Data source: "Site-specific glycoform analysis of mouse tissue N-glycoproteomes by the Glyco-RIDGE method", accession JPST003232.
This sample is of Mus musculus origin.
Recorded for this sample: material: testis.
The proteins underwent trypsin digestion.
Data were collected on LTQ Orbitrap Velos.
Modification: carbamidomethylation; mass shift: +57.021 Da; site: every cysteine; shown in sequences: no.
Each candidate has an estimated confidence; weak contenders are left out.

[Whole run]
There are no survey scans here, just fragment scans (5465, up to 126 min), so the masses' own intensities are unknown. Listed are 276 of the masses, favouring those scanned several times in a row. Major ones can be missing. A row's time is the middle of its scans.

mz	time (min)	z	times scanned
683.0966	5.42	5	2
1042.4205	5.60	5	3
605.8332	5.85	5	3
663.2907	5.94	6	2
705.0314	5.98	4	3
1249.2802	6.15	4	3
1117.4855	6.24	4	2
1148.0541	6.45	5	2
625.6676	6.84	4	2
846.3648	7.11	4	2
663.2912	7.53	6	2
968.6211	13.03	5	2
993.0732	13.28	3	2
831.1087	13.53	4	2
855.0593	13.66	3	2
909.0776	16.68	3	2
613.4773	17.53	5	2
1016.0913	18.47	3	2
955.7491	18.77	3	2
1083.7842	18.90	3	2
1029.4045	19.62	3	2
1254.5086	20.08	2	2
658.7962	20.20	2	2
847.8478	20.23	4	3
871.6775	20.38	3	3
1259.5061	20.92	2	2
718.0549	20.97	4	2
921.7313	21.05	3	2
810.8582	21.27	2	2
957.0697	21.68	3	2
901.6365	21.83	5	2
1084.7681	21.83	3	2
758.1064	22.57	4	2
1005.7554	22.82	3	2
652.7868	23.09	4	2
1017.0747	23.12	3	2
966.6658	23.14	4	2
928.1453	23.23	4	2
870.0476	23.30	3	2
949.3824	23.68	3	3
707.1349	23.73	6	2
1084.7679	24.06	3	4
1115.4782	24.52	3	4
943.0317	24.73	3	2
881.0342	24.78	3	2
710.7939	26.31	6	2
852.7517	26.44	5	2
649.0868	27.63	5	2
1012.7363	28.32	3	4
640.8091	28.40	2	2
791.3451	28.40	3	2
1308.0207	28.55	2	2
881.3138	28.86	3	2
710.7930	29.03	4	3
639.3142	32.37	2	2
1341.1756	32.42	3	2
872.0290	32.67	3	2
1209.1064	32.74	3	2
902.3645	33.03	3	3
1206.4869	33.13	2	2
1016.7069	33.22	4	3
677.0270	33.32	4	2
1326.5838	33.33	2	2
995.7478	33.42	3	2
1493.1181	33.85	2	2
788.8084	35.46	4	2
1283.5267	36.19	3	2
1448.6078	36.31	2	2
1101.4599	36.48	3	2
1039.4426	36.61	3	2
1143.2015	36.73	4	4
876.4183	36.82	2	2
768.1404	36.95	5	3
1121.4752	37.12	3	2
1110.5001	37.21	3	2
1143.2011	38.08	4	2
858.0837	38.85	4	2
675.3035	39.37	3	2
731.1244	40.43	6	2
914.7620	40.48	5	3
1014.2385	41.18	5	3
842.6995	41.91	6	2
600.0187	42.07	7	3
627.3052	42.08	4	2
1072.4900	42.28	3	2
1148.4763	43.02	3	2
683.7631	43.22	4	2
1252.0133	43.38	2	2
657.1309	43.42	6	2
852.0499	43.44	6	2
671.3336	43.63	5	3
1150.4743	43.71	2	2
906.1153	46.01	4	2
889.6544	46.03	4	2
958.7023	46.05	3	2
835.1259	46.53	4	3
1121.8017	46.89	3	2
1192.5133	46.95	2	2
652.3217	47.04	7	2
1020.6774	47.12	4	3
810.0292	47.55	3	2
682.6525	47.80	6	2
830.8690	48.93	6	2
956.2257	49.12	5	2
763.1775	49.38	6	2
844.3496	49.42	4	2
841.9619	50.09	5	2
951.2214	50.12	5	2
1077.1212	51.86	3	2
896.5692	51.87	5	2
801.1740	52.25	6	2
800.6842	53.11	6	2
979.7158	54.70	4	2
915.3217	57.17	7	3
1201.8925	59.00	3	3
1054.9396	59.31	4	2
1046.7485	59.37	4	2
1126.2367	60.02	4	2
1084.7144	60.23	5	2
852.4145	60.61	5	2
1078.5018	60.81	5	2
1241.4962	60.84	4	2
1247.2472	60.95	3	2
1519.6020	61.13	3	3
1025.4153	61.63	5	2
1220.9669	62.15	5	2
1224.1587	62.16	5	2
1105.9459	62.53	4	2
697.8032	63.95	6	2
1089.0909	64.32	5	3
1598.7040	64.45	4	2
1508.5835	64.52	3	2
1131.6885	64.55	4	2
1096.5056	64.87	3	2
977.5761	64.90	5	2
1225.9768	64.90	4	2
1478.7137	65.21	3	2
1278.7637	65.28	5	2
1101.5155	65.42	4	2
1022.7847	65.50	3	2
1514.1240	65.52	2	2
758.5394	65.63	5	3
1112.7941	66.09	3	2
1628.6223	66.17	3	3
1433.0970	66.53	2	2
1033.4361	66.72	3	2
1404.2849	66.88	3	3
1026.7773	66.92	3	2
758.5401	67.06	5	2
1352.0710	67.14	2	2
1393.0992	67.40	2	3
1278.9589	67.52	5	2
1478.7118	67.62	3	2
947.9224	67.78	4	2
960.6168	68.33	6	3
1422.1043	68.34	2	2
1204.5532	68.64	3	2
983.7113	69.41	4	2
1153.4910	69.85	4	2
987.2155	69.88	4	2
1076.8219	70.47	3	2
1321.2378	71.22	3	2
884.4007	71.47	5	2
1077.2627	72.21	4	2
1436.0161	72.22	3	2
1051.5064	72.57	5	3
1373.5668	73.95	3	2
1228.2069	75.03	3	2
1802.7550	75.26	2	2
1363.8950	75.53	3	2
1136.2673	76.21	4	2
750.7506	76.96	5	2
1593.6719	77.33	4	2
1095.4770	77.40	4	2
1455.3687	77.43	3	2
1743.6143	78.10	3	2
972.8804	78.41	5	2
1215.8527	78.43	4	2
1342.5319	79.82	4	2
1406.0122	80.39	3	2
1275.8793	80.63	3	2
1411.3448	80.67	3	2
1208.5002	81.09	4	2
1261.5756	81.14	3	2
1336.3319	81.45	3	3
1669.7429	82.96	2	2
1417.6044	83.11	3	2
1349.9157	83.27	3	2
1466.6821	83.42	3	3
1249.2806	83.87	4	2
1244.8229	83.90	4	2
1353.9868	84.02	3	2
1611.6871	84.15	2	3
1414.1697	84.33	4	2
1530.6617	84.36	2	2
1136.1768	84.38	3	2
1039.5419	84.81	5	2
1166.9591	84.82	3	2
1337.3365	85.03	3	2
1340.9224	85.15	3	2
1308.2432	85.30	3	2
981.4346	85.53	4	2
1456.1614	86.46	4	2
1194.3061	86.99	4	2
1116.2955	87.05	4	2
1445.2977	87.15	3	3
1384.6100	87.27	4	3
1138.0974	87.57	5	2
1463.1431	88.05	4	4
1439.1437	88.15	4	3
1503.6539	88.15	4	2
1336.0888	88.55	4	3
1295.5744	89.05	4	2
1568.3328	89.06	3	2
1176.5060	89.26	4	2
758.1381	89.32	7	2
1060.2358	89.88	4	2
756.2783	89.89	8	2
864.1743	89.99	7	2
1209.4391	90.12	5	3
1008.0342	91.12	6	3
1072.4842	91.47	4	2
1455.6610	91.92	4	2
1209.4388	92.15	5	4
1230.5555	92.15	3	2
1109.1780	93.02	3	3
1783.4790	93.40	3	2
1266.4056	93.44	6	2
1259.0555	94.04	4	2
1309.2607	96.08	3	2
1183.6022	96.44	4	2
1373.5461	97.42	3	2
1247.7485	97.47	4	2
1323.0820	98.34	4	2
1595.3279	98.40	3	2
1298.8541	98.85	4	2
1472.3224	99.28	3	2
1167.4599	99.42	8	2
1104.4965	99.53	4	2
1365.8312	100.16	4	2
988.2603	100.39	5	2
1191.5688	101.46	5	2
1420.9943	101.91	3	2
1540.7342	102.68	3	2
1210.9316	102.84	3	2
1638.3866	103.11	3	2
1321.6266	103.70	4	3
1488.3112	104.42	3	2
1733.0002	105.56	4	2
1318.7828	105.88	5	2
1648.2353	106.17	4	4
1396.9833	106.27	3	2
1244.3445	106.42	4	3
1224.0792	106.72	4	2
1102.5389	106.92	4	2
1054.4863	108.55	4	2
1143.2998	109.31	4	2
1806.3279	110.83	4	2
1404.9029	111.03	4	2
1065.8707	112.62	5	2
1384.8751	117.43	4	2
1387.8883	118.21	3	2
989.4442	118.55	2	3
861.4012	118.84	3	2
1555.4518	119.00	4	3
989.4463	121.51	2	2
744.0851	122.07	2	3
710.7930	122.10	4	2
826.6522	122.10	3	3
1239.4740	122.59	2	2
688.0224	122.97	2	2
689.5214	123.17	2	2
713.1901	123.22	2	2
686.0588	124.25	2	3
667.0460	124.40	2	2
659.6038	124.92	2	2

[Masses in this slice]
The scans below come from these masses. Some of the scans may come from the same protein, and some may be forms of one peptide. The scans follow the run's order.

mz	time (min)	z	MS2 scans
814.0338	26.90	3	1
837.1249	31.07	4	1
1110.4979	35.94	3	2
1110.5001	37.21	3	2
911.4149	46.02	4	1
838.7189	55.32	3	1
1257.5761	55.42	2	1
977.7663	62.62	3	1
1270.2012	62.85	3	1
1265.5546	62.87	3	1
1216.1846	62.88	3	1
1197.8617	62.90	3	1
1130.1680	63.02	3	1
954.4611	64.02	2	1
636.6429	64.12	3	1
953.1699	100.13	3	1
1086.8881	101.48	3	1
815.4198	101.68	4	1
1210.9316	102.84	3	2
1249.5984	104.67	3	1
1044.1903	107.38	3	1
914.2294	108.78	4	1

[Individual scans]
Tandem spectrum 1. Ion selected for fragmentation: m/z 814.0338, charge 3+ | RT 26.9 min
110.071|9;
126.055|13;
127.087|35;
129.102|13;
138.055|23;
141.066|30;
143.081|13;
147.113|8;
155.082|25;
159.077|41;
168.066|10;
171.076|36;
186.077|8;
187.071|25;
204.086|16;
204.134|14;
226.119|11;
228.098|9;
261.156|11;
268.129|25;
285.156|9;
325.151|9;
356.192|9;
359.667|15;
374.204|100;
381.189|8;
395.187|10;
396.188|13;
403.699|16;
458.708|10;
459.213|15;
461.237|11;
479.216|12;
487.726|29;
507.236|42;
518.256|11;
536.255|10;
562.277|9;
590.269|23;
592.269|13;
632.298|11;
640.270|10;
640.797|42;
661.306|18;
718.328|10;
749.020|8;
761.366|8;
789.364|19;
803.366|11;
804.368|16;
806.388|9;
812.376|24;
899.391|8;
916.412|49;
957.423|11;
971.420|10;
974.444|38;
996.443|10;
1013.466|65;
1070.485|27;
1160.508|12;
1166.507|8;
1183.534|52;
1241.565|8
Marked peaks: 147.113 (y1) | 204.134 (y2) | 261.156 (y3) | 374.204 (y4) | 461.237 (y5) | 518.256 (y6) | 632.298 (y7) | 803.366 (y9) | 916.412 (y10) | 458.708 (y10^2+) | 1013.466 (y11) | 507.236 (y11^2+) | 1070.485 (y12) | 1183.534 (y13) | 592.269 (y13^2+) | 640.797 (y14^2+) | 187.071 (b2) | 1160.508 (b13) | 129.102 (y1-H2O) | 356.192 (y4-H2O) | 899.391 (y10-NH3) | 996.443 (y11-NH3) | 1166.507 (y13-NH3) | 957.423 (b11-H2O) | 479.216 (b11-H2O^2+) | 159.077 (a2) | 127.087 (int GP-CO) | 143.081 (int P(ox)G-CO) | 155.082 (int GP) | 171.076 (int P(ox)G) | 226.119 (int PQ) | 228.098 (int P(ox)GG) | 268.129 (int P(ox)GP) | 325.151 (int GPP(ox)G) | 396.188 (int P(ox)GPQ) | 590.269 (int P(ox)GPQGH) | 110.071 (immonium H)
Interpretation: GEP(ox)GPQGHAGAQGPP(ox)GPP(ox)GNNGSP(ox)GGK
Reliability: likely, 70%
From: Collagen alpha-1(III) chain (Col3a1, P08121), if the peptide is right

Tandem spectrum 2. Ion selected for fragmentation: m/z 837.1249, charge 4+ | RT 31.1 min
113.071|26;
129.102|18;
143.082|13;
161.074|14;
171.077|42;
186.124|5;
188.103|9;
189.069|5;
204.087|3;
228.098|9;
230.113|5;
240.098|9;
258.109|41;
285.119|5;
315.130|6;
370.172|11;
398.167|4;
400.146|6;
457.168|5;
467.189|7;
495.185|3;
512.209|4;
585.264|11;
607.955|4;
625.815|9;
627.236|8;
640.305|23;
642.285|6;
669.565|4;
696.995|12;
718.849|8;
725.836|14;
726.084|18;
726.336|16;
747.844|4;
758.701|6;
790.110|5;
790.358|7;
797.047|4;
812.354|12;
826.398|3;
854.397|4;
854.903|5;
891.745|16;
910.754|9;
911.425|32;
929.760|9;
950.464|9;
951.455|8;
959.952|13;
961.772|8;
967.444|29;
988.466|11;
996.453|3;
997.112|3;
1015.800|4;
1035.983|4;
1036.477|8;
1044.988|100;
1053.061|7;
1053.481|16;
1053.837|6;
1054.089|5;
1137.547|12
Marked peaks: 950.464 (y10) | 625.815 (y13^2+) | 718.849 (y15^2+) | 826.398 (y17^2+) | 854.903 (y18^2+) | 911.425 (y19^2+) | 607.955 (y19^3+) | 959.952 (y20^2+) | 640.305 (y20^3+) | 988.466 (y21^2+) | 1044.988 (y22^2+) | 696.995 (y22^3+) | 1137.547 (y24^2+) | 758.701 (y24^3+) | 797.047 (y25^3+) | 891.745 (y28^3+) | 910.754 (y29^3+) | 929.760 (y30^3+) | 967.444 (y31^3+) | 996.453 (y32^3+) | 790.110 (y34^4+) | 189.069 (b2) | 1035.983 (y22-H2O^2+) | 1036.477 (y22-NH3^2+) | 161.074 (a2) | 143.082 (int P(ox)G-CO) | 171.077 (int P(ox)G) | 186.124 (int GK) | 228.098 (int P(ox)GG) | 240.098 (int P(ox)GS-H2O) | 258.109 (int P(ox)GS) | 285.119 (int P(ox)GN) | 315.130 (int QGE) | 398.167 (int P(ox)GGP(ox)G) | 400.146 (int P(ox)GND) | 457.168 (int P(ox)GNDG) | 512.209 (int P(ox)GGP(ox)GN) | 585.264 (int P(ox)GNDGK) | 790.358 (y34^4+ isotope)
Interpretation: GMP(ox)GSP(ox)GGP(ox)GNDGKP(ox)GPP(ox)GSQGESGRP(ox)GPP(ox)GPSGPR
Reliability: toss-up, 40%
From: Collagen alpha-1(III) chain (Col3a1, P08121), if the peptide is right

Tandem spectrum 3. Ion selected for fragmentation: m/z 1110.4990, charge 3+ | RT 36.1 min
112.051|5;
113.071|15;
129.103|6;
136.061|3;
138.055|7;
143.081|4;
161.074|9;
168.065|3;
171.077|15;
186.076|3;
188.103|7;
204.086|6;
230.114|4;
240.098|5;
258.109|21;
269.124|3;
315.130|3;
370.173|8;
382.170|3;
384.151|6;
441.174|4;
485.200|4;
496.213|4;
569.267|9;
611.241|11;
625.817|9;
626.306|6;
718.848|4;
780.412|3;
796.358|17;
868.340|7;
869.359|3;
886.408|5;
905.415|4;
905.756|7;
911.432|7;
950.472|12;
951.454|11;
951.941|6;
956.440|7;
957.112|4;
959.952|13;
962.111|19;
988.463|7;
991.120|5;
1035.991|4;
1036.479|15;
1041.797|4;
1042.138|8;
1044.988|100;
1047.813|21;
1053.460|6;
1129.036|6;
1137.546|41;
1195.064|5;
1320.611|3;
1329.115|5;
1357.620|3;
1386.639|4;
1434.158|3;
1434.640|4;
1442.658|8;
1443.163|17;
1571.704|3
Marked peaks: 780.412 (y8) | 950.472 (y10) | 625.817 (y13^2+) | 718.848 (y15^2+) | 911.432 (y19^2+) | 959.952 (y20^2+) | 988.463 (y21^2+) | 1044.988 (y22^2+) | 1137.546 (y24^2+) | 1195.064 (y25^2+) | 1329.115 (y28^2+) | 1357.620 (y29^2+) | 1442.658 (y31^2+) | 951.454 (y20-NH3^2+) | 1035.991 (y22-H2O^2+) | 1036.479 (y22-NH3^2+) | 1129.036 (y24-NH3^2+) | 1320.611 (y28-NH3^2+) | 1434.158 (y31-NH3^2+) | 382.170 (b5-CH4SO) | 143.081 (int P(ox)G-CO) | 171.077 (int P(ox)G) | 240.098 (int GSP(ox)-H2O) | 258.109 (int GSP(ox)) | 269.124 (int PGN) | 315.130 (int QGE) | 384.151 (int PGND) | 441.174 (int PGNDG) | 496.213 (int P(ox)GGPGN) | 569.267 (int PGNDGK) | 1443.163 (y31^2+ isotope)
Interpretation: GM(ox)PGSP(ox)GGPGNDGKP(ox)GPP(ox)GSQGESGRP(ox)GPP(ox)GPSGPR
Reliability: long shot, 15%
Other possibilities: GMP(ox)GSP(ox)GGPGNDGKP(ox)GPP(ox)GSQGESGRP(ox)GP(ox)PGPSGPR (long shot, 15%)
The doubt is over which residue is modified.
From: Collagen alpha-1(III) chain (Col3a1, P08121), if the peptide is right

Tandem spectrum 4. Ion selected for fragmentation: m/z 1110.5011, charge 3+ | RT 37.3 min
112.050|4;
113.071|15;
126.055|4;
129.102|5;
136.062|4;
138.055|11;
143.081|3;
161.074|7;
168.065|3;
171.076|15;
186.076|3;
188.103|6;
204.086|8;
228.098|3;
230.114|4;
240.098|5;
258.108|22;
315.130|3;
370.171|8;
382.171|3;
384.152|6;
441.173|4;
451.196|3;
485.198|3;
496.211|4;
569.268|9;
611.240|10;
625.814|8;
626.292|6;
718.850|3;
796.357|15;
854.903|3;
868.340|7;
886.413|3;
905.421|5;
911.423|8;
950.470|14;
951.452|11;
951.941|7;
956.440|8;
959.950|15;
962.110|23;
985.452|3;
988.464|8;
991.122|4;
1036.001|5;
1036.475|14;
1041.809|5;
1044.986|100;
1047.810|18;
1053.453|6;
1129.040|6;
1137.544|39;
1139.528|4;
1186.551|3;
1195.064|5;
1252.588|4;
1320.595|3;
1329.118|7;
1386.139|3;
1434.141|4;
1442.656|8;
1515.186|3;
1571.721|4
Marked peaks: 950.470 (y10) | 625.814 (y13^2+) | 718.850 (y15^2+) | 854.903 (y18^2+) | 911.423 (y19^2+) | 959.950 (y20^2+) | 988.464 (y21^2+) | 1044.986 (y22^2+) | 1137.544 (y24^2+) | 1195.064 (y25^2+) | 1329.118 (y28^2+) | 1386.139 (y30^2+) | 1442.656 (y31^2+) | 951.452 (y20-NH3^2+) | 1036.475 (y22-NH3^2+) | 1129.040 (y24-NH3^2+) | 1186.551 (y25-NH3^2+) | 1320.595 (y28-NH3^2+) | 1434.141 (y31-NH3^2+) | 382.171 (b5-CH4SO) | 143.081 (int P(ox)G-CO) | 171.076 (int P(ox)G) | 228.098 (int P(ox)GG) | 240.098 (int GSP(ox)-H2O) | 258.108 (int GSP(ox)) | 315.130 (int QGE) | 384.152 (int PGND) | 441.173 (int PGNDG) | 496.211 (int P(ox)GGPGN) | 569.268 (int PGNDGK)
Interpretation: GM(ox)PGSP(ox)GGPGNDGKP(ox)GPP(ox)GSQGESGRP(ox)GPP(ox)GPSGPR
Reliability: long shot, 15%
Other possibilities: GMP(ox)GSP(ox)GGPGNDGKP(ox)GPP(ox)GSQGESGRP(ox)GP(ox)PGPSGPR (long shot, 15%)
The doubt is over which residue is modified.
From: Collagen alpha-1(III) chain (Col3a1, P08121), if the peptide is right

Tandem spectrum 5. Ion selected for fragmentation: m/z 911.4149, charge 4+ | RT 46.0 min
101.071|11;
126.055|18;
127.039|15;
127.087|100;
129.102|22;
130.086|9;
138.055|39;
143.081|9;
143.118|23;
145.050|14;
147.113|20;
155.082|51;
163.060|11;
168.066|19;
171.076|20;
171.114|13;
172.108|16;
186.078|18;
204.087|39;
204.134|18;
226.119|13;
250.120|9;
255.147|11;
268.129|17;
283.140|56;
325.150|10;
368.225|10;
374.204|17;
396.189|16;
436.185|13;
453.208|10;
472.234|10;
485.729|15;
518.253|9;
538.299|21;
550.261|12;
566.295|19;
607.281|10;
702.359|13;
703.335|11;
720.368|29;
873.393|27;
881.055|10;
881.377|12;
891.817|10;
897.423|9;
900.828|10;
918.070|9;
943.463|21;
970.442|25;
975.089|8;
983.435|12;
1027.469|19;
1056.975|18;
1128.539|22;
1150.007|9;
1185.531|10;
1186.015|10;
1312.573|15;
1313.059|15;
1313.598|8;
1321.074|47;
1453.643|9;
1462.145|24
Marked peaks: 147.113 (y1) | 204.134 (y2) | 374.204 (y4) | 518.253 (y6) | 943.463 (y10) | 472.234 (y10^2+) | 1128.539 (y12) | 1056.975 (y22^2+) | 1150.007 (y24^2+) | 1185.531 (y25^2+) | 1321.074 (y28^2+) | 881.055 (y28^3+) | 1462.145 (y31^2+) | 975.089 (y31^3+) | 155.082 (b2) | 268.129 (b3) | 325.150 (b4) | 550.261 (b6) | 607.281 (b7) | 720.368 (b8) | 129.102 (y1-H2O) | 130.086 (y1-NH3) | 1312.573 (y14-H2O) | 1453.643 (y31-NH3^2+) | 250.120 (b3-H2O) | 702.359 (b8-H2O) | 703.335 (b8-NH3) | 127.087 (a2) | 143.081 (int P(ox)G-CO) | 143.118 (int GL-CO) | 171.076 (int P(ox)G) | 171.114 (int GL) | 226.119 (int PQ) | 283.140 (int GPQ) | 396.189 (int P(ox)GPQ) | 453.208 (int P(ox)GPQG) | 566.295 (int P(ox)GPQGL) | 101.071 (immonium Q)
Interpretation: GPP(ox)GPQGLPGQP(ox)GTAGEP(ox)GRDGNP(ox)GSDGQPGRDGSP(ox)GGK
Reliability: long shot, 30%
From: Collagen alpha-1(III) chain (Col3a1, P08121), if the peptide is right

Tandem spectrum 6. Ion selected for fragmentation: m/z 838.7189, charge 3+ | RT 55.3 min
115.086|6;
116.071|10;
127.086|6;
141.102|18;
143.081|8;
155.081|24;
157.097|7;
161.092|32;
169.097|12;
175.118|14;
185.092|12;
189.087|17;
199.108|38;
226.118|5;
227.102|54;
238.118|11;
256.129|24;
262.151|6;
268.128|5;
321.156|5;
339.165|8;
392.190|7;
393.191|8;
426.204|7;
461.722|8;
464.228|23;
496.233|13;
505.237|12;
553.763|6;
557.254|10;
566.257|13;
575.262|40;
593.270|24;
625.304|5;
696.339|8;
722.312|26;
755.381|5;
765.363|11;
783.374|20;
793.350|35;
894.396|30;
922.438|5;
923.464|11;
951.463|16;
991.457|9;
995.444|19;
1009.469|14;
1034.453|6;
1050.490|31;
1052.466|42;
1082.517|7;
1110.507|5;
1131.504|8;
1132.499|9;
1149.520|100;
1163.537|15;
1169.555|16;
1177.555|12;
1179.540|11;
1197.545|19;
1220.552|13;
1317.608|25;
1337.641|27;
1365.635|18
Marked peaks: 175.118 (y1) | 262.151 (y2) | 393.191 (y3) | 464.228 (y4) | 593.270 (y5) | 722.312 (y6) | 793.350 (y7) | 894.396 (y8) | 995.444 (y9) | 1052.466 (y10) | 1149.520 (y11) | 575.262 (y11^2+) | 1220.552 (y12) | 1317.608 (y13) | 1050.490 (y20^2+) | 1163.537 (y22^2+) | 189.087 (b2) | 1110.507 (b10) | 1197.545 (b11) | 1365.635 (b13) | 1034.453 (y10-H2O) | 1131.504 (y11-H2O) | 1132.499 (y11-NH3) | 566.257 (y11-H2O^2+) | 268.128 (b3-H2O) | 1179.540 (b11-H2O) | 161.092 (a2) | 1082.517 (a10) | 1169.555 (a11) | 1337.641 (a13) | 127.086 (int PG-CO) | 141.102 (int PA-CO) | 155.081 (int PG) | 157.097 (int SP-CO) | 169.097 (int PA) | 185.092 (int SP) | 199.108 (int PE-CO) | 226.118 (int PQ) | 227.102 (int PE) | 238.118 (int ASP-H2O) | 256.129 (int ASP) | 557.254 (int PGTTAE) | 625.304 (int PQREN) | 696.339 (int PQRENA)
Interpretation: TSPEPQRENASPAPGTTAEEAMSR
Reliability: near certain, 99%
From: Large proline-rich protein BAG6 (Bag6, Q9Z1R2)

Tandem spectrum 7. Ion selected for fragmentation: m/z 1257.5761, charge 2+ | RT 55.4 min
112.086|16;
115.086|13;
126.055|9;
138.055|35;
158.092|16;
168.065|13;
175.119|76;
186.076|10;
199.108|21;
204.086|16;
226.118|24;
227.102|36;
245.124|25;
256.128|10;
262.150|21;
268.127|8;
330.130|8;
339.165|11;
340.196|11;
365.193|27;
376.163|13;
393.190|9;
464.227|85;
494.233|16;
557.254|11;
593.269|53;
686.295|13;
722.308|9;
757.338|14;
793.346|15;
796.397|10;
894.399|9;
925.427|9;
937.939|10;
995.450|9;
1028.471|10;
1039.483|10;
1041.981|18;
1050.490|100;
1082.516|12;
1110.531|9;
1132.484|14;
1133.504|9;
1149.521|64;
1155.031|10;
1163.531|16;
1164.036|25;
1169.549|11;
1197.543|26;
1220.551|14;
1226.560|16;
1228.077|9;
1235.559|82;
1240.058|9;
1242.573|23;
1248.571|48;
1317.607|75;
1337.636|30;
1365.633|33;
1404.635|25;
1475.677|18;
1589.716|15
Same neutral mass as scan 6, in a different charge state and at about the same time. The peaks in common include that scan's y7, y8, y9, y11, y12, y13, y20^2+ and y22^2+.
Marked peaks: 175.119 (y1) | 262.150 (y2) | 393.190 (y3) | 464.227 (y4) | 593.269 (y5) | 722.308 (y6) | 793.346 (y7) | 894.399 (y8) | 995.450 (y9) | 1149.521 (y11) | 1220.551 (y12) | 1317.607 (y13) | 1404.635 (y14) | 1475.677 (y15) | 1589.716 (y16) | 937.939 (y18^2+) | 1050.490 (y20^2+) | 1163.531 (y22^2+) | 796.397 (b7) | 925.427 (b8) | 1039.483 (b9) | 1197.543 (b11) | 1365.633 (b13) | 158.092 (y1-NH3) | 245.124 (y2-NH3) | 376.163 (y3-NH3) | 1132.484 (y11-NH3) | 1041.981 (y20-NH3^2+) | 1155.031 (y22-NH3^2+) | 268.127 (b3-H2O) | 1169.549 (a11) | 1337.636 (a13) | 1248.571 (precursor-H2O^2+) | 199.108 (int PE-CO) | 226.118 (int PQ) | 227.102 (int PE) | 256.128 (int ASP) | 330.130 (int AEE) | 557.254 (int PGTTAE) | 112.086 (immonium R-NH3) | 1164.036 (y22^2+ isotope)
Interpretation: TSPEPQRENASPAPGTTAEEAMSR
Reliability: near certain, 99%
From: Large proline-rich protein BAG6 (Bag6, Q9Z1R2)

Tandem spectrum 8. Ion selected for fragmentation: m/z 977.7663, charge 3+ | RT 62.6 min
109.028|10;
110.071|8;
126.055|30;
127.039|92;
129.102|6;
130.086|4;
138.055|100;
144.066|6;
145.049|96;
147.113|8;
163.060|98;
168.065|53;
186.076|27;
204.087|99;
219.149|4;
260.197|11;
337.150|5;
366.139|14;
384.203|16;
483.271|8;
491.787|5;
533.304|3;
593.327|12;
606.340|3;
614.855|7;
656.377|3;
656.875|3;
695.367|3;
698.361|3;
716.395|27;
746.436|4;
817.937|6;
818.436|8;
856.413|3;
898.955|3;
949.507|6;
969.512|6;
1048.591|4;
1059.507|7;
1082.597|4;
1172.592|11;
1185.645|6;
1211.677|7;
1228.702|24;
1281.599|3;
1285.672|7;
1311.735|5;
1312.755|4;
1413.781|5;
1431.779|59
Marked peaks: 147.113 (y1) | 260.197 (y2) | 746.436 (y7) | 491.787 (y9^2+) | 384.203 (b3) | 483.271 (b4) | 698.361 (b6) | 969.512 (b9) | 1082.597 (b10) | 129.102 (y1-H2O) | 130.086 (y1-NH3) | 219.149 (a2) | 138.055 (oxonium HexNAc fragment) | 144.066 (oxonium HexNAc fragment) | 168.065 (oxonium HexNAc-2H2O) | 186.076 (oxonium HexNAc-H2O) | 204.087 (oxonium HexNAc) | 366.139 (oxonium HexHexNAc) | 614.855 (Y0^2+) | 716.395 (Y1^2+) | 817.937 (Y2^2+) | 898.955 (Y3^2+) | 1228.702 (Y0) | 1431.779 (Y1) | 110.071 (immonium H) | 818.436 (Y2^2+ isotope)
Interpretation: FVHVN(HexNAc2Hex8)TSAILK
Reliability: very likely, 90%
From: Protein O-mannosyl-transferase 1 (Pomt1, Q8R2R1)

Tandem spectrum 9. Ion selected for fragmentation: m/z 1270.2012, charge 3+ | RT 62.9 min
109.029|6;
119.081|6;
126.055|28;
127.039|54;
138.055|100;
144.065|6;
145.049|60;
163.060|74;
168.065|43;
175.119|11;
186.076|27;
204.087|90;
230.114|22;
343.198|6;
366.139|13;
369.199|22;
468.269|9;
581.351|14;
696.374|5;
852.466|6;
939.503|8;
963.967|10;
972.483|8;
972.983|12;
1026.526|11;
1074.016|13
Marked peaks: 175.119 (y1) | 369.199 (y3) | 468.269 (y4) | 581.351 (y5) | 696.374 (y6) | 852.466 (y8) | 939.503 (y9) | 1026.526 (y10) | 230.114 (b2) | 343.198 (b3) | 138.055 (oxonium HexNAc fragment) | 144.065 (oxonium HexNAc fragment) | 168.065 (oxonium HexNAc-2H2O) | 186.076 (oxonium HexNAc-H2O) | 204.087 (oxonium HexNAc) | 366.139 (oxonium HexHexNAc) | 972.483 (Y0^2+) | 1074.016 (Y1^2+) | 972.983 (Y0^2+ isotope)
Interpretation: TQLTCSLN(HexNAc2Hex9)SSGVDIVGHR
Reliability: very likely, 90%
From: Basigin (Bsg, P18572)

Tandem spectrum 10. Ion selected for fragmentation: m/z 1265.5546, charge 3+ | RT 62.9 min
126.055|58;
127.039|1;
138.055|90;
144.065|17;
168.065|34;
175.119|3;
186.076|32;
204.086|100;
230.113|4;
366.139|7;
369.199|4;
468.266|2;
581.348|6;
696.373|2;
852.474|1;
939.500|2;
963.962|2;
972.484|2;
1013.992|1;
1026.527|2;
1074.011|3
Marked peaks: 175.119 (y1) | 369.199 (y3) | 468.266 (y4) | 581.348 (y5) | 696.373 (y6) | 852.474 (y8) | 939.500 (y9) | 1026.527 (y10) | 230.113 (b2) | 138.055 (oxonium HexNAc fragment) | 144.065 (oxonium HexNAc fragment) | 168.065 (oxonium HexNAc-2H2O) | 186.076 (oxonium HexNAc-H2O) | 204.086 (oxonium HexNAc) | 366.139 (oxonium HexHexNAc) | 972.484 (Y0^2+) | 1074.011 (Y1^2+)
Interpretation: TQLTCSLNSSGVDIVGHR plus an N-glycan near 1851 Da; its composition is open
Reliability: very likely, 90%
From: Basigin (Bsg, P18572)

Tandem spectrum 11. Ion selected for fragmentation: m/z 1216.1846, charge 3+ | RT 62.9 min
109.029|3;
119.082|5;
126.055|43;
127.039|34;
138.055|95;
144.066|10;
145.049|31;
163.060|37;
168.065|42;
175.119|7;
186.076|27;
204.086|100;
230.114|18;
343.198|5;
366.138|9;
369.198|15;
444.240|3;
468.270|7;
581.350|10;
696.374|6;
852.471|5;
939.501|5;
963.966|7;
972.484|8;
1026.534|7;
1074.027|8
Marked peaks: 175.119 (y1) | 369.198 (y3) | 468.270 (y4) | 581.350 (y5) | 696.374 (y6) | 852.471 (y8) | 939.501 (y9) | 1026.534 (y10) | 230.114 (b2) | 343.198 (b3) | 444.240 (b4) | 138.055 (oxonium HexNAc fragment) | 144.066 (oxonium HexNAc fragment) | 168.065 (oxonium HexNAc-2H2O) | 186.076 (oxonium HexNAc-H2O) | 204.086 (oxonium HexNAc) | 366.138 (oxonium HexHexNAc) | 972.484 (Y0^2+) | 1074.027 (Y1^2+)
Interpretation: TQLTCSLN(HexNAc2Hex8)SSGVDIVGHR
Reliability: very likely, 90%
From: Basigin (Bsg, P18572)

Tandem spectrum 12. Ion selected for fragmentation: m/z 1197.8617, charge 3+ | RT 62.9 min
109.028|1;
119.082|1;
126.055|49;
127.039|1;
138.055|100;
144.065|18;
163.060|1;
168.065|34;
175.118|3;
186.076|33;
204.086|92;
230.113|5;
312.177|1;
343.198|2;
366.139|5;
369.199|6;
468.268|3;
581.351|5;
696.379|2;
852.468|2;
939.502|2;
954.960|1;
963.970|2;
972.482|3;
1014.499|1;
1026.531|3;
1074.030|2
Marked peaks: 175.118 (y1) | 312.177 (y2) | 369.199 (y3) | 468.268 (y4) | 581.351 (y5) | 696.379 (y6) | 852.468 (y8) | 939.502 (y9) | 1026.531 (y10) | 230.113 (b2) | 343.198 (b3) | 138.055 (oxonium HexNAc fragment) | 144.065 (oxonium HexNAc fragment) | 168.065 (oxonium HexNAc-2H2O) | 186.076 (oxonium HexNAc-H2O) | 204.086 (oxonium HexNAc) | 366.139 (oxonium HexHexNAc) | 972.482 (Y0^2+) | 1074.030 (Y1^2+)
Interpretation: TQLTCSLNSSGVDIVGHR plus an N-glycan near 1648 Da; its composition is open
Reliability: very likely, 90%
From: Basigin (Bsg, P18572)

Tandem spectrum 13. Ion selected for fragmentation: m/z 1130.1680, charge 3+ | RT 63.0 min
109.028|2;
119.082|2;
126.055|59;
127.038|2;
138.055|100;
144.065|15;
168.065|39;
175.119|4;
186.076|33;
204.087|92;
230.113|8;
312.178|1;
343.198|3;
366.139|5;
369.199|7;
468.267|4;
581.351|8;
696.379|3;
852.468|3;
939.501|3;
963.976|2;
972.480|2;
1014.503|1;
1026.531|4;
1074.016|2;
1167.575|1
Marked peaks: 175.119 (y1) | 312.178 (y2) | 369.199 (y3) | 468.267 (y4) | 581.351 (y5) | 696.379 (y6) | 852.468 (y8) | 939.501 (y9) | 1026.531 (y10) | 230.113 (b2) | 343.198 (b3) | 138.055 (oxonium HexNAc fragment) | 144.065 (oxonium HexNAc fragment) | 168.065 (oxonium HexNAc-2H2O) | 186.076 (oxonium HexNAc-H2O) | 204.087 (oxonium HexNAc) | 366.139 (oxonium HexHexNAc) | 972.480 (Y0^2+) | 1074.016 (Y1^2+)
Interpretation: TQLTCSLNSSGVDIVGHR plus an N-glycan near 1445 Da; its composition is open
Reliability: very likely, 90%
From: Basigin (Bsg, P18572)

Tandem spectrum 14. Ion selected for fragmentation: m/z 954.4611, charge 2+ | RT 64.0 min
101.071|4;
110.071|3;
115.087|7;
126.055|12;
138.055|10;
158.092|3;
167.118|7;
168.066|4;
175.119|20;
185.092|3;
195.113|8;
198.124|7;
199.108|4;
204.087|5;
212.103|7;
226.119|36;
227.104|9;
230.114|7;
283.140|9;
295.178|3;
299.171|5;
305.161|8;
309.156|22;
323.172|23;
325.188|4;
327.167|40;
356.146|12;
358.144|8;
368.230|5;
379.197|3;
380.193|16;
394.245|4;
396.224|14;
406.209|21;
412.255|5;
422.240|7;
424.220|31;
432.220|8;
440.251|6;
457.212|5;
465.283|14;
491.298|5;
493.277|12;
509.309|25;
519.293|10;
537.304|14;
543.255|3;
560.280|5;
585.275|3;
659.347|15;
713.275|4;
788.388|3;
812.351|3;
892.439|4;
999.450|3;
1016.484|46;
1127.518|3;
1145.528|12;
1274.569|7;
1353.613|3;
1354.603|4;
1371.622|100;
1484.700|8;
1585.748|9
Marked peaks: 175.119 (y1) | 432.220 (y4) | 560.280 (y5) | 659.347 (y6) | 788.388 (y7) | 1016.484 (y9) | 1145.528 (y10) | 1274.569 (y11) | 1371.622 (y12) | 1484.700 (y13) | 1585.748 (y14) | 195.113 (b2) | 323.172 (b3) | 424.220 (b4) | 537.304 (b5) | 892.439 (b8) | 158.092 (y1-NH3) | 543.255 (y5-NH3) | 999.450 (y9-NH3) | 1127.518 (y10-H2O) | 1353.613 (y12-H2O) | 1354.603 (y12-NH3) | 305.161 (b3-H2O) | 406.209 (b4-H2O) | 519.293 (b5-H2O) | 167.118 (a2) | 295.178 (a3) | 396.224 (a4) | 509.309 (a5) | 198.124 (int PQ-CO) | 199.108 (int PE-CO) | 212.103 (int QT-H2O) | 226.119 (int PQ) | 227.104 (int PE) | 230.114 (int QT) | 309.156 (int PQT-H2O) | 327.167 (int PQT) | 356.146 (int PEE) | 358.144 (int EPM) | 440.251 (int PQTL) | 457.212 (int PMEV) | 101.071 (immonium Q)
Interpretation: PPQTLPEEPMEVQGAER
Reliability: near certain, 99%
From: Large proline-rich protein BAG6 (Bag6, Q9Z1R2)

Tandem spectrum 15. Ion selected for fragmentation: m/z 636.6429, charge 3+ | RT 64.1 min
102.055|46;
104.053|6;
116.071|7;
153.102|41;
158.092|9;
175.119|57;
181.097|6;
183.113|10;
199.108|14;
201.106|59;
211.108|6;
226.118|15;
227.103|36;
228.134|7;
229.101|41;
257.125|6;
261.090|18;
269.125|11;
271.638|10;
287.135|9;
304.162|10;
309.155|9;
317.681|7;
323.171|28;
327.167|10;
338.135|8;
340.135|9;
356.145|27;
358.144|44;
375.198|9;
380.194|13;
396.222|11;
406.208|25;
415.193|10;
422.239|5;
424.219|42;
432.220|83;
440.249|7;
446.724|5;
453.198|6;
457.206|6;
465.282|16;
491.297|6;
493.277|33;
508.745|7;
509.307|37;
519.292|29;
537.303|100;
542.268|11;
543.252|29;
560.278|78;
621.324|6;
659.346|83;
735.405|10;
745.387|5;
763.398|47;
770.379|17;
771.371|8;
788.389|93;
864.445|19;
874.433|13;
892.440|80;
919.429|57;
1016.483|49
Same neutral mass as scan 14, at another charge and at about the same time. The peaks in common include scan 14's b5, b8, y1, y4, y5, y6, y7 and y9.
Marked peaks: 175.119 (y1) | 304.162 (y2) | 375.198 (y3) | 432.220 (y4) | 560.278 (y5) | 659.346 (y6) | 788.389 (y7) | 919.429 (y8) | 1016.483 (y9) | 508.745 (y9^2+) | 323.171 (b3) | 424.219 (b4) | 537.303 (b5) | 763.398 (b7) | 892.440 (b8) | 158.092 (y1-NH3) | 287.135 (y2-NH3) | 415.193 (y4-NH3) | 542.268 (y5-H2O) | 543.252 (y5-NH3) | 271.638 (y5-H2O^2+) | 770.379 (y7-H2O) | 406.208 (b4-H2O) | 519.292 (b5-H2O) | 745.387 (b7-H2O) | 874.433 (b8-H2O) | 396.222 (a4) | 509.307 (a5) | 735.405 (a7) | 864.445 (a8) | 199.108 (int PE-CO) | 201.106 (int PM-CO) | 226.118 (int PQ) | 227.103 (int PE) | 228.134 (int VQ) | 229.101 (int PM) | 257.125 (int QGA) | 261.090 (int ME) | 309.155 (int PQT-H2O) | 327.167 (int PQT) | 338.135 (int PEE-H2O) | 340.135 (int EPM-H2O) | 356.145 (int PEE) | 358.144 (int EPM) | 440.249 (int PQTL) | 453.198 (int PEEP) | 102.055 (immonium E) | 104.053 (immonium M)
Interpretation: PPQTLPEEPMEVQGAER
Reliability: near certain, 99%
From: Large proline-rich protein BAG6 (Bag6, Q9Z1R2)

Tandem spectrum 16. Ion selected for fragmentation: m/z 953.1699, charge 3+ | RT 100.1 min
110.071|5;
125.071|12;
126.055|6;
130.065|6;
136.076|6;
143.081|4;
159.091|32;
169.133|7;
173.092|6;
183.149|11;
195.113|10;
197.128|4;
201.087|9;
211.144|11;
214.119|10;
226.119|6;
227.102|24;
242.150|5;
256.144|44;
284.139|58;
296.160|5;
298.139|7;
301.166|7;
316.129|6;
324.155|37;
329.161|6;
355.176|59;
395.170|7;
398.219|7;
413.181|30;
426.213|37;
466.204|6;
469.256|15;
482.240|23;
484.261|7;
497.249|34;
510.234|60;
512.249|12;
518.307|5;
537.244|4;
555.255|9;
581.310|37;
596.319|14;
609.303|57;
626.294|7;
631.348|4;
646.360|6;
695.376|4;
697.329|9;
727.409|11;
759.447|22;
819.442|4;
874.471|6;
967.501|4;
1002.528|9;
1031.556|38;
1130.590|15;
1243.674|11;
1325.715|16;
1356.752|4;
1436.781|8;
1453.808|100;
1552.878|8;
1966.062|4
Marked peaks: 518.307 (y4) | 646.360 (y5) | 759.447 (y6) | 874.471 (y7) | 1002.528 (y8) | 1130.590 (y9) | 1243.674 (y10) | 1356.752 (y11) | 1453.808 (y12) | 727.409 (y12^2+) | 1552.878 (y13) | 1031.556 (y17^2+) | 201.087 (b2) | 298.139 (b3) | 555.255 (b5) | 626.294 (b6) | 697.329 (b7) | 1436.781 (y12-NH3) | 466.204 (b4-H2O) | 537.244 (b5-H2O) | 173.092 (a2) | 214.119 (int AAA) | 242.150 (int AAV) | 324.155 (int PPE) | 329.161 (int WAA) | 355.176 (int PWA) | 395.170 (int EPW-H2O) | 413.181 (int EPW) | 426.213 (int PWAA) | 497.249 (int PWAAA) | 510.234 (int PPEW) | 512.249 (int PEWV) | 596.319 (int PWAAAV) | 609.303 (int PPEWV) | 695.376 (int PIIQQD) | 159.091 (immonium W)
Interpretation: AEPWAAAVPPEWVPIIQQDIQSQRK
Reliability: near certain, 99%
From: Large proline-rich protein BAG6 (Bag6, Q9Z1R2)

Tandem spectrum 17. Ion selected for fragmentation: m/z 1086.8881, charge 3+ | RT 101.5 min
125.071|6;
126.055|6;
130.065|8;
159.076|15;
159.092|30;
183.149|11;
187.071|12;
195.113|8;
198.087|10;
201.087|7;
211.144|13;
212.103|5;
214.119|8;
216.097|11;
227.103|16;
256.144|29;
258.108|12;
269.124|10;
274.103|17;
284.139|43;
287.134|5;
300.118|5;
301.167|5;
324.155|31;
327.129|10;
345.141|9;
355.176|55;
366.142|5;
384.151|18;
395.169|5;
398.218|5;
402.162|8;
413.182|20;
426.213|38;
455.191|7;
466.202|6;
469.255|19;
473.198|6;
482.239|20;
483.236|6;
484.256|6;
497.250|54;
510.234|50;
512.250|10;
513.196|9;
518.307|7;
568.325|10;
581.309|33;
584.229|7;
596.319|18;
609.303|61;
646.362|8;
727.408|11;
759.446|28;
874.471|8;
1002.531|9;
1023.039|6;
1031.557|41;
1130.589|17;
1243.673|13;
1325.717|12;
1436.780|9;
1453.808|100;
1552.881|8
Relative to scan 16, the neutral mass is about 401.15 Da heavier. Recurring here: scan 16's y7, y8, y9, y10, y12, y12^2+, y13 and y17^2+.
Marked peaks: 518.307 (y4) | 646.362 (y5) | 759.446 (y6) | 874.471 (y7) | 1002.531 (y8) | 1130.589 (y9) | 1243.673 (y10) | 1453.808 (y12) | 727.408 (y12^2+) | 1552.881 (y13) | 1031.557 (y17^2+) | 216.097 (b3) | 287.134 (b4) | 402.162 (b5) | 473.198 (b6) | 1436.780 (y12-NH3) | 1023.039 (y17-NH3^2+) | 198.087 (b3-H2O) | 269.124 (b4-H2O) | 384.151 (b5-H2O) | 455.191 (b6-H2O) | 584.229 (b7-H2O) | 214.119 (int AAA) | 258.108 (int ADA) | 274.103 (int SAD) | 324.155 (int PPE) | 345.141 (int ASAD) | 355.176 (int PWA) | 395.169 (int EPW-H2O) | 413.182 (int EPW) | 426.213 (int PWAA) | 497.250 (int PWAAA) | 510.234 (int PPEW) | 512.250 (int PEWV) | 596.319 (int PWAAAV) | 609.303 (int PPEWV) | 159.092 (immonium W)
Interpretation: GASADAEPWAAAVPPEWVPIIQQDIQSQRK
Reliability: very likely, 90%
From: Large proline-rich protein BAG6 (Bag6, Q9Z1R2)

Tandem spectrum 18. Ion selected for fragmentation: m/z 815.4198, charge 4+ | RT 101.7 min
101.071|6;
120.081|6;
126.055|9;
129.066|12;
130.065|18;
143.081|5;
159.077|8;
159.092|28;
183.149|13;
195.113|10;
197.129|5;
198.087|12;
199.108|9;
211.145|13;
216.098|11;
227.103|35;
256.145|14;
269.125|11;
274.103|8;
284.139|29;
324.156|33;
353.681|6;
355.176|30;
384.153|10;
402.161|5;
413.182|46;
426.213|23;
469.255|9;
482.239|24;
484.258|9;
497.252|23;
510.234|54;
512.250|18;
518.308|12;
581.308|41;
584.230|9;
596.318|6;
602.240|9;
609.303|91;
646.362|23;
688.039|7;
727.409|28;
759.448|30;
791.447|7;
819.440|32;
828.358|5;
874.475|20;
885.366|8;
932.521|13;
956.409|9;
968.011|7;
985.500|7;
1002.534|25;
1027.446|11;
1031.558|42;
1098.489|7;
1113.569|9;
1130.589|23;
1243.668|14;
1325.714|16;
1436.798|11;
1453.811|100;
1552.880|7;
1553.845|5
Same neutral mass as scan 17, at another charge and at about the same time. Recurring here: that scan's y7, y8, y9, y10, y12, y12^2+, y13 and y17^2+.
Marked peaks: 518.308 (y4) | 646.362 (y5) | 759.448 (y6) | 874.475 (y7) | 1002.534 (y8) | 1130.589 (y9) | 1243.668 (y10) | 1453.811 (y12) | 727.409 (y12^2+) | 1552.880 (y13) | 1031.558 (y17^2+) | 688.039 (y17^3+) | 129.066 (b2) | 216.098 (b3) | 402.161 (b5) | 602.240 (b7) | 885.366 (b9) | 956.409 (b10) | 1027.446 (b11) | 1098.489 (b12) | 985.500 (y8-NH3) | 1113.569 (y9-NH3) | 1436.798 (y12-NH3) | 198.087 (b3-H2O) | 269.125 (b4-H2O) | 384.153 (b5-H2O) | 584.230 (b7-H2O) | 101.071 (a2) | 143.081 (int AA) | 159.077 (int AS) | 183.149 (int PI-CO) | 195.113 (int PP) | 197.129 (int VP) | 199.108 (int EP-CO) | 211.145 (int PI) | 227.103 (int EP) | 256.145 (int PW-CO) | 274.103 (int SAD) | 284.139 (int PW) | 324.156 (int PPE) | 355.176 (int PWA) | 413.182 (int EPW) | 426.213 (int PWAA) | 497.252 (int PWAAA) | 510.234 (int PPEW) | 512.250 (int PEWV) | 596.318 (int PWAAAV) | 609.303 (int PPEWV) | 159.092 (immonium W)
Interpretation: GASADAEPWAAAVPPEWVPIIQQDIQSQRK
Reliability: near certain, 99%
From: Large proline-rich protein BAG6 (Bag6, Q9Z1R2)

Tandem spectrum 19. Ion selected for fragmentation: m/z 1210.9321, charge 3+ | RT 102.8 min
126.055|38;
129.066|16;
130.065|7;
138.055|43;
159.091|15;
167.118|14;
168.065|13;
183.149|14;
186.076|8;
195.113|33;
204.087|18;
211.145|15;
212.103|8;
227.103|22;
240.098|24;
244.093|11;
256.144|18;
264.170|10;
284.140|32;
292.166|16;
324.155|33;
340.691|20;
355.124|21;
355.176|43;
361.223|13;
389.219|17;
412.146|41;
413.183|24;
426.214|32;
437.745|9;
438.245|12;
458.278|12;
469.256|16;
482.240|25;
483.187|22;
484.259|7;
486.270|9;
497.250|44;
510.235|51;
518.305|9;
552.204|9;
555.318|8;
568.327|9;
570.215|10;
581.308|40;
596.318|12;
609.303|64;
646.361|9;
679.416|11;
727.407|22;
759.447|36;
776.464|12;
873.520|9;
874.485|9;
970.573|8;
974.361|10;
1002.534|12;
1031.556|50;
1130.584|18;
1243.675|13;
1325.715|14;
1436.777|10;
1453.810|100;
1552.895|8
Compared with scan 18, the neutral mass is about 372.12 Da heavier. Shared peaks include that scan's y7, y8, y9, y10, y12, y12^2+, y13 and y17^2+. Shifted by that mass: that scan's b7 to 974.361 (b10 here).
Marked peaks: 518.305 (y4) | 646.361 (y5) | 759.447 (y6) | 874.485 (y7) | 437.745 (y7^2+) | 1002.534 (y8) | 1130.584 (y9) | 1243.675 (y10) | 1453.810 (y12) | 727.407 (y12^2+) | 1552.895 (y13) | 1031.556 (y17^2+) | 974.361 (b10) | 1436.777 (y12-NH3) | 240.098 (b2-H2O) | 355.124 (b3-H2O) | 412.146 (b4-H2O) | 483.187 (b5-H2O) | 570.215 (b6-H2O) | 244.093 (int DGA) | 324.155 (int PPE) | 355.176 (int PWA) | 413.183 (int EPW) | 426.214 (int PWAA) | 497.250 (int PWAAA) | 510.235 (int PPEW) | 596.318 (int PWAAAV) | 609.303 (int PPEWV) | 159.091 (immonium W)
Interpretation: EQDGASADAEPWAAAVPPEWVPIIQQDIQSQRK
Reliability: very likely, 90%
From: Large proline-rich protein BAG6 (Bag6, Q9Z1R2)

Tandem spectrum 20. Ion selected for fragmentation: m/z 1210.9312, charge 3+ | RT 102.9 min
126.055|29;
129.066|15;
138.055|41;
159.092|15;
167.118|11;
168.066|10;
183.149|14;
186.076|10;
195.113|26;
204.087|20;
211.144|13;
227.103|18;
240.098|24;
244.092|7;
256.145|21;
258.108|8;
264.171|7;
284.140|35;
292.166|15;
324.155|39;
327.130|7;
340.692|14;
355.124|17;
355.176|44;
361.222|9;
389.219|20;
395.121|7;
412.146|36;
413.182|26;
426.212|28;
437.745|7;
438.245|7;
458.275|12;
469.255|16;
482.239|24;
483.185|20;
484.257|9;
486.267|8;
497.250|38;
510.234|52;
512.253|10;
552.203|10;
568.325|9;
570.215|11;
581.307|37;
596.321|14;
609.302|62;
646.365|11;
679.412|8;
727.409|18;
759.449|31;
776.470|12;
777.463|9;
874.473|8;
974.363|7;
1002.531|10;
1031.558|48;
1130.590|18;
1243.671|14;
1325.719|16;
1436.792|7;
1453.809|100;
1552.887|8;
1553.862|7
The same precursor as scan 19 and at about the same time. Shared peaks include that scan's y7^2+, y8, y9, y10, y12, y12^2+, y13 and y17^2+.
Marked peaks: 646.365 (y5) | 759.449 (y6) | 874.473 (y7) | 437.745 (y7^2+) | 1002.531 (y8) | 1130.590 (y9) | 1243.671 (y10) | 1453.809 (y12) | 727.409 (y12^2+) | 1552.887 (y13) | 1031.558 (y17^2+) | 258.108 (b2) | 974.363 (b10) | 1436.792 (y12-NH3) | 240.098 (b2-H2O) | 355.124 (b3-H2O) | 412.146 (b4-H2O) | 483.185 (b5-H2O) | 570.215 (b6-H2O) | 244.092 (int DGA) | 324.155 (int PPE) | 355.176 (int PWA) | 413.182 (int EPW) | 426.212 (int PWAA) | 497.250 (int PWAAA) | 510.234 (int PPEW) | 512.253 (int PEWV) | 596.321 (int PWAAAV) | 609.302 (int PPEWV) | 159.092 (immonium W) | 438.245 (y7^2+ isotope)
Interpretation: EQDGASADAEPWAAAVPPEWVPIIQQDIQSQRK
Reliability: very likely, 90%
From: Large proline-rich protein BAG6 (Bag6, Q9Z1R2)

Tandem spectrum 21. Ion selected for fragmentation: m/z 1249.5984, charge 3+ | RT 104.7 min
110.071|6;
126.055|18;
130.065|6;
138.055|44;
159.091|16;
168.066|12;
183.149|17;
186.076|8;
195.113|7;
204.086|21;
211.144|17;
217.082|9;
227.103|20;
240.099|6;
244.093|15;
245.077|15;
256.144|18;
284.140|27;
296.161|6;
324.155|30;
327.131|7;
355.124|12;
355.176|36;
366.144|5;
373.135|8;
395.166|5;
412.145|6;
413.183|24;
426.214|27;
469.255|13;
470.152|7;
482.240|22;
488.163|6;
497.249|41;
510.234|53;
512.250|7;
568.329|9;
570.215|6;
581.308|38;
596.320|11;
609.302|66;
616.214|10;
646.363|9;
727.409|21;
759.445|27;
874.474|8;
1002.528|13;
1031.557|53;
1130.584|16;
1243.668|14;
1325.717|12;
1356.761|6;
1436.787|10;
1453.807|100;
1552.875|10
Marked peaks: 646.363 (y5) | 759.445 (y6) | 874.474 (y7) | 1002.528 (y8) | 1130.584 (y9) | 1243.668 (y10) | 1356.761 (y11) | 1453.807 (y12) | 727.409 (y12^2+) | 1552.875 (y13) | 1031.557 (y17^2+) | 245.077 (b2) | 373.135 (b3) | 488.163 (b4) | 616.214 (b6) | 1436.787 (y12-NH3) | 355.124 (b3-H2O) | 470.152 (b4-H2O) | 217.082 (a2) | 244.093 (int DGA) | 324.155 (int PPE) | 355.176 (int PWA) | 413.183 (int EPW) | 426.214 (int PWAA) | 497.249 (int PWAAA) | 510.234 (int PPEW) | 512.250 (int PEWV) | 596.320 (int PWAAAV) | 609.302 (int PPEWV) | 159.091 (immonium W)
Interpretation: DEQDGASADAEPWAAAVPPEWVPIIQQDIQSQRK isolated at M+1
Reliability: very likely, 90%
From: Large proline-rich protein BAG6 (Bag6, Q9Z1R2)

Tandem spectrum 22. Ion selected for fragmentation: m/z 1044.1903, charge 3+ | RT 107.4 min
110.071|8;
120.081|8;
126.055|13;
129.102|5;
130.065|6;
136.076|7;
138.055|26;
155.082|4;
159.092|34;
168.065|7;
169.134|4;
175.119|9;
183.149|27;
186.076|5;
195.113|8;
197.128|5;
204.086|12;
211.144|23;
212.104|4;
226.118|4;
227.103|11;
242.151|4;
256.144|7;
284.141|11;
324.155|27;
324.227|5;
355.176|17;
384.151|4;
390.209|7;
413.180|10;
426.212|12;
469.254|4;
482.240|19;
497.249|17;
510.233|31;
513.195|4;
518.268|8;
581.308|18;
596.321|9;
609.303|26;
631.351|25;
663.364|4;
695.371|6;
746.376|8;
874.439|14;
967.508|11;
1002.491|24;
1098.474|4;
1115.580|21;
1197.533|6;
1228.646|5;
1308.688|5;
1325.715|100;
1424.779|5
Relative to scan 17, the neutral mass is about 128.09 Da lighter. Shifted by that mass: that scan's y4 to 390.209 (y3 here), y5 to 518.268 (y4 here), y6 to 631.351 (y5 here), y7 to 746.376 (y6 here), y8 to 874.439 (y7 here).
Marked peaks: 175.119 (y1) | 390.209 (y3) | 518.268 (y4) | 631.351 (y5) | 746.376 (y6) | 874.439 (y7) | 1002.491 (y8) | 1115.580 (y9) | 1228.646 (y10) | 1325.715 (y11) | 663.364 (y11^2+) | 1424.779 (y12) | 967.508 (y16^2+) | 1098.474 (b12) | 1197.533 (b13) | 1308.688 (y11-NH3) | 384.151 (b5-H2O) | 169.134 (int VP-CO) | 183.149 (int PI-CO) | 195.113 (int PP) | 197.128 (int VP) | 211.144 (int PI) | 227.103 (int EP) | 242.151 (int IQ) | 256.144 (int PW-CO) | 284.141 (int PW) | 324.155 (int PPE) | 324.227 (int PII) | 355.176 (int PWA) | 413.180 (int EPW) | 426.212 (int PWAA) | 497.249 (int PWAAA) | 510.233 (int PPEW) | 596.321 (int PWAAAV) | 609.303 (int PPEWV) | 695.371 (int PIIQQD) | 159.092 (immonium W)
Interpretation: GASADAEPWAAAVPPEWVPIIQQDIQSQR
Reliability: very likely, 90%
From: Large proline-rich protein BAG6 (Bag6, Q9Z1R2)

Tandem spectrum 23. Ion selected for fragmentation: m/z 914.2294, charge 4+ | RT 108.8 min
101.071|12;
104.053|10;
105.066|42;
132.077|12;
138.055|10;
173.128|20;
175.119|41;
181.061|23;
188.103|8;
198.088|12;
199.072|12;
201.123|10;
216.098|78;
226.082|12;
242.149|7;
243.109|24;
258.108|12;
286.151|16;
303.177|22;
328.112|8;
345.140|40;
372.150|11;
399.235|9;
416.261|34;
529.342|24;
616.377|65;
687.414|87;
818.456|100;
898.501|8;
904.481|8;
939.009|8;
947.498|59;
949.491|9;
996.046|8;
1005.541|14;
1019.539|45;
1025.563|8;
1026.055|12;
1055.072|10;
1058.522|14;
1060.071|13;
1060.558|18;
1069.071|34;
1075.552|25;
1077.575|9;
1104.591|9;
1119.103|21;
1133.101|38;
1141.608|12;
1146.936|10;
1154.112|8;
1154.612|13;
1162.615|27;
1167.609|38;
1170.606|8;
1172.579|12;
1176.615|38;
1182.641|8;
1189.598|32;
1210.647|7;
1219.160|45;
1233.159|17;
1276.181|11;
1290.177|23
Marked peaks: 175.119 (y1) | 303.177 (y2) | 416.261 (y3) | 529.342 (y4) | 616.377 (y5) | 687.414 (y6) | 818.456 (y7) | 947.498 (y8) | 1075.552 (y9) | 1189.598 (y10) | 1146.936 (y29^3+) | 216.098 (b2) | 345.140 (b3) | 1170.606 (b10) | 1019.539 (b17^2+) | 1069.071 (b18^2+) | 1133.101 (b19^2+) | 1176.615 (b20^2+) | 1233.159 (b21^2+) | 1290.177 (b22^2+) | 286.151 (y2-NH3) | 399.235 (y3-NH3) | 1058.522 (y9-NH3) | 1172.579 (y10-NH3) | 198.088 (b2-H2O) | 199.072 (b2-NH3) | 328.112 (b3-NH3) | 1060.071 (b18-H2O^2+) | 1060.558 (b18-NH3^2+) | 1167.609 (b20-H2O^2+) | 188.103 (a2) | 173.128 (int LS-CO) | 201.123 (int LS) | 242.149 (int QL) | 243.109 (int NQ) | 258.108 (int QE) | 372.150 (int ENQ) | 101.071 (immonium Q) | 104.053 (immonium M)
Interpretation: SQELSNLRLENQLLRNEVQSLNQEMASLLQR
Reliability: near certain, 99%
From: Golgin subfamily A member 5 (Golga5, Q9QYE6)

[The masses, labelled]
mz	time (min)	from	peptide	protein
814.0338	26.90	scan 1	GEP(ox)GPQGHAGAQGPP(ox)GPP(ox)GNNGSP(ox)GGK (uncertain)	Col3a1, if the peptide is right
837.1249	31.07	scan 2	GMP(ox)GSP(ox)GGP(ox)GNDGKP(ox)GPP(ox)GSQGESGRP(ox)GPP(ox)GPSGPR (only a guess)	Col3a1, if the peptide is right
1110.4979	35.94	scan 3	GM(ox)PGSP(ox)GGPGNDGKP(ox)GPP(ox)GSQGESGRP(ox)GPP(ox)GPSGPR (only a guess)	Col3a1, if the peptide is right
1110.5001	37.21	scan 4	GM(ox)PGSP(ox)GGPGNDGKP(ox)GPP(ox)GSQGESGRP(ox)GPP(ox)GPSGPR (only a guess)	Col3a1, if the peptide is right
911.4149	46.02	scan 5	GPP(ox)GPQGLPGQP(ox)GTAGEP(ox)GRDGNP(ox)GSDGQPGRDGSP(ox)GGK (only a guess)	Col3a1, if the peptide is right
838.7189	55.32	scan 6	TSPEPQRENASPAPGTTAEEAMSR	Bag6
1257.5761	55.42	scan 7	TSPEPQRENASPAPGTTAEEAMSR	Bag6
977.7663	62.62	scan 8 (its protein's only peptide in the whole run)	FVHVN(HexNAc2Hex8)TSAILK	Pomt1 (rests on one peptide)
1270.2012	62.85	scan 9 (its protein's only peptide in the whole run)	TQLTCSLN(HexNAc2Hex9)SSGVDIVGHR	Bsg (rests on one peptide)
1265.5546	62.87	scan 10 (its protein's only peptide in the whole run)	TQLTCSLNSSGVDIVGHR carrying about 1851 Da of N-glycan of unsettled composition	Bsg (rests on one peptide)
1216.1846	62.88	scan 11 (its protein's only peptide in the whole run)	TQLTCSLN(HexNAc2Hex8)SSGVDIVGHR	Bsg (rests on one peptide)
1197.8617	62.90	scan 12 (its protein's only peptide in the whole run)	TQLTCSLNSSGVDIVGHR, glycosylated (about 1648 Da of glycan, composition uncertain)	Bsg (rests on one peptide)
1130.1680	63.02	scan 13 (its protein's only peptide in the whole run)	TQLTCSLNSSGVDIVGHR plus an N-glycan near 1445 Da; its composition is open	Bsg (rests on one peptide)
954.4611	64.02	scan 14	PPQTLPEEPMEVQGAER	Bag6
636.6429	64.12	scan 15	PPQTLPEEPMEVQGAER	Bag6
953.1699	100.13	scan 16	AEPWAAAVPPEWVPIIQQDIQSQRK	Bag6
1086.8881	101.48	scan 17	GASADAEPWAAAVPPEWVPIIQQDIQSQRK	Bag6
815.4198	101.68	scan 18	GASADAEPWAAAVPPEWVPIIQQDIQSQRK	Bag6
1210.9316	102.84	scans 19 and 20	EQDGASADAEPWAAAVPPEWVPIIQQDIQSQRK	Bag6
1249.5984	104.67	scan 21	DEQDGASADAEPWAAAVPPEWVPIIQQDIQSQRK isolated at M+1	Bag6
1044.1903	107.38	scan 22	GASADAEPWAAAVPPEWVPIIQQDIQSQR	Bag6
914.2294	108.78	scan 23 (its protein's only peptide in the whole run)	SQELSNLRLENQLLRNEVQSLNQEMASLLQR	Golga5 (rests on one peptide)

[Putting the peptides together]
- Scans 6, 7, 14, 15, 16, 17, 18, 19, 20, 21 and 22: 7 peptides of Large proline-rich protein BAG6 (Bag6, Q9Z1R2). These scans cover residues 968-1008 and 1020-1053 of its 1154 residues.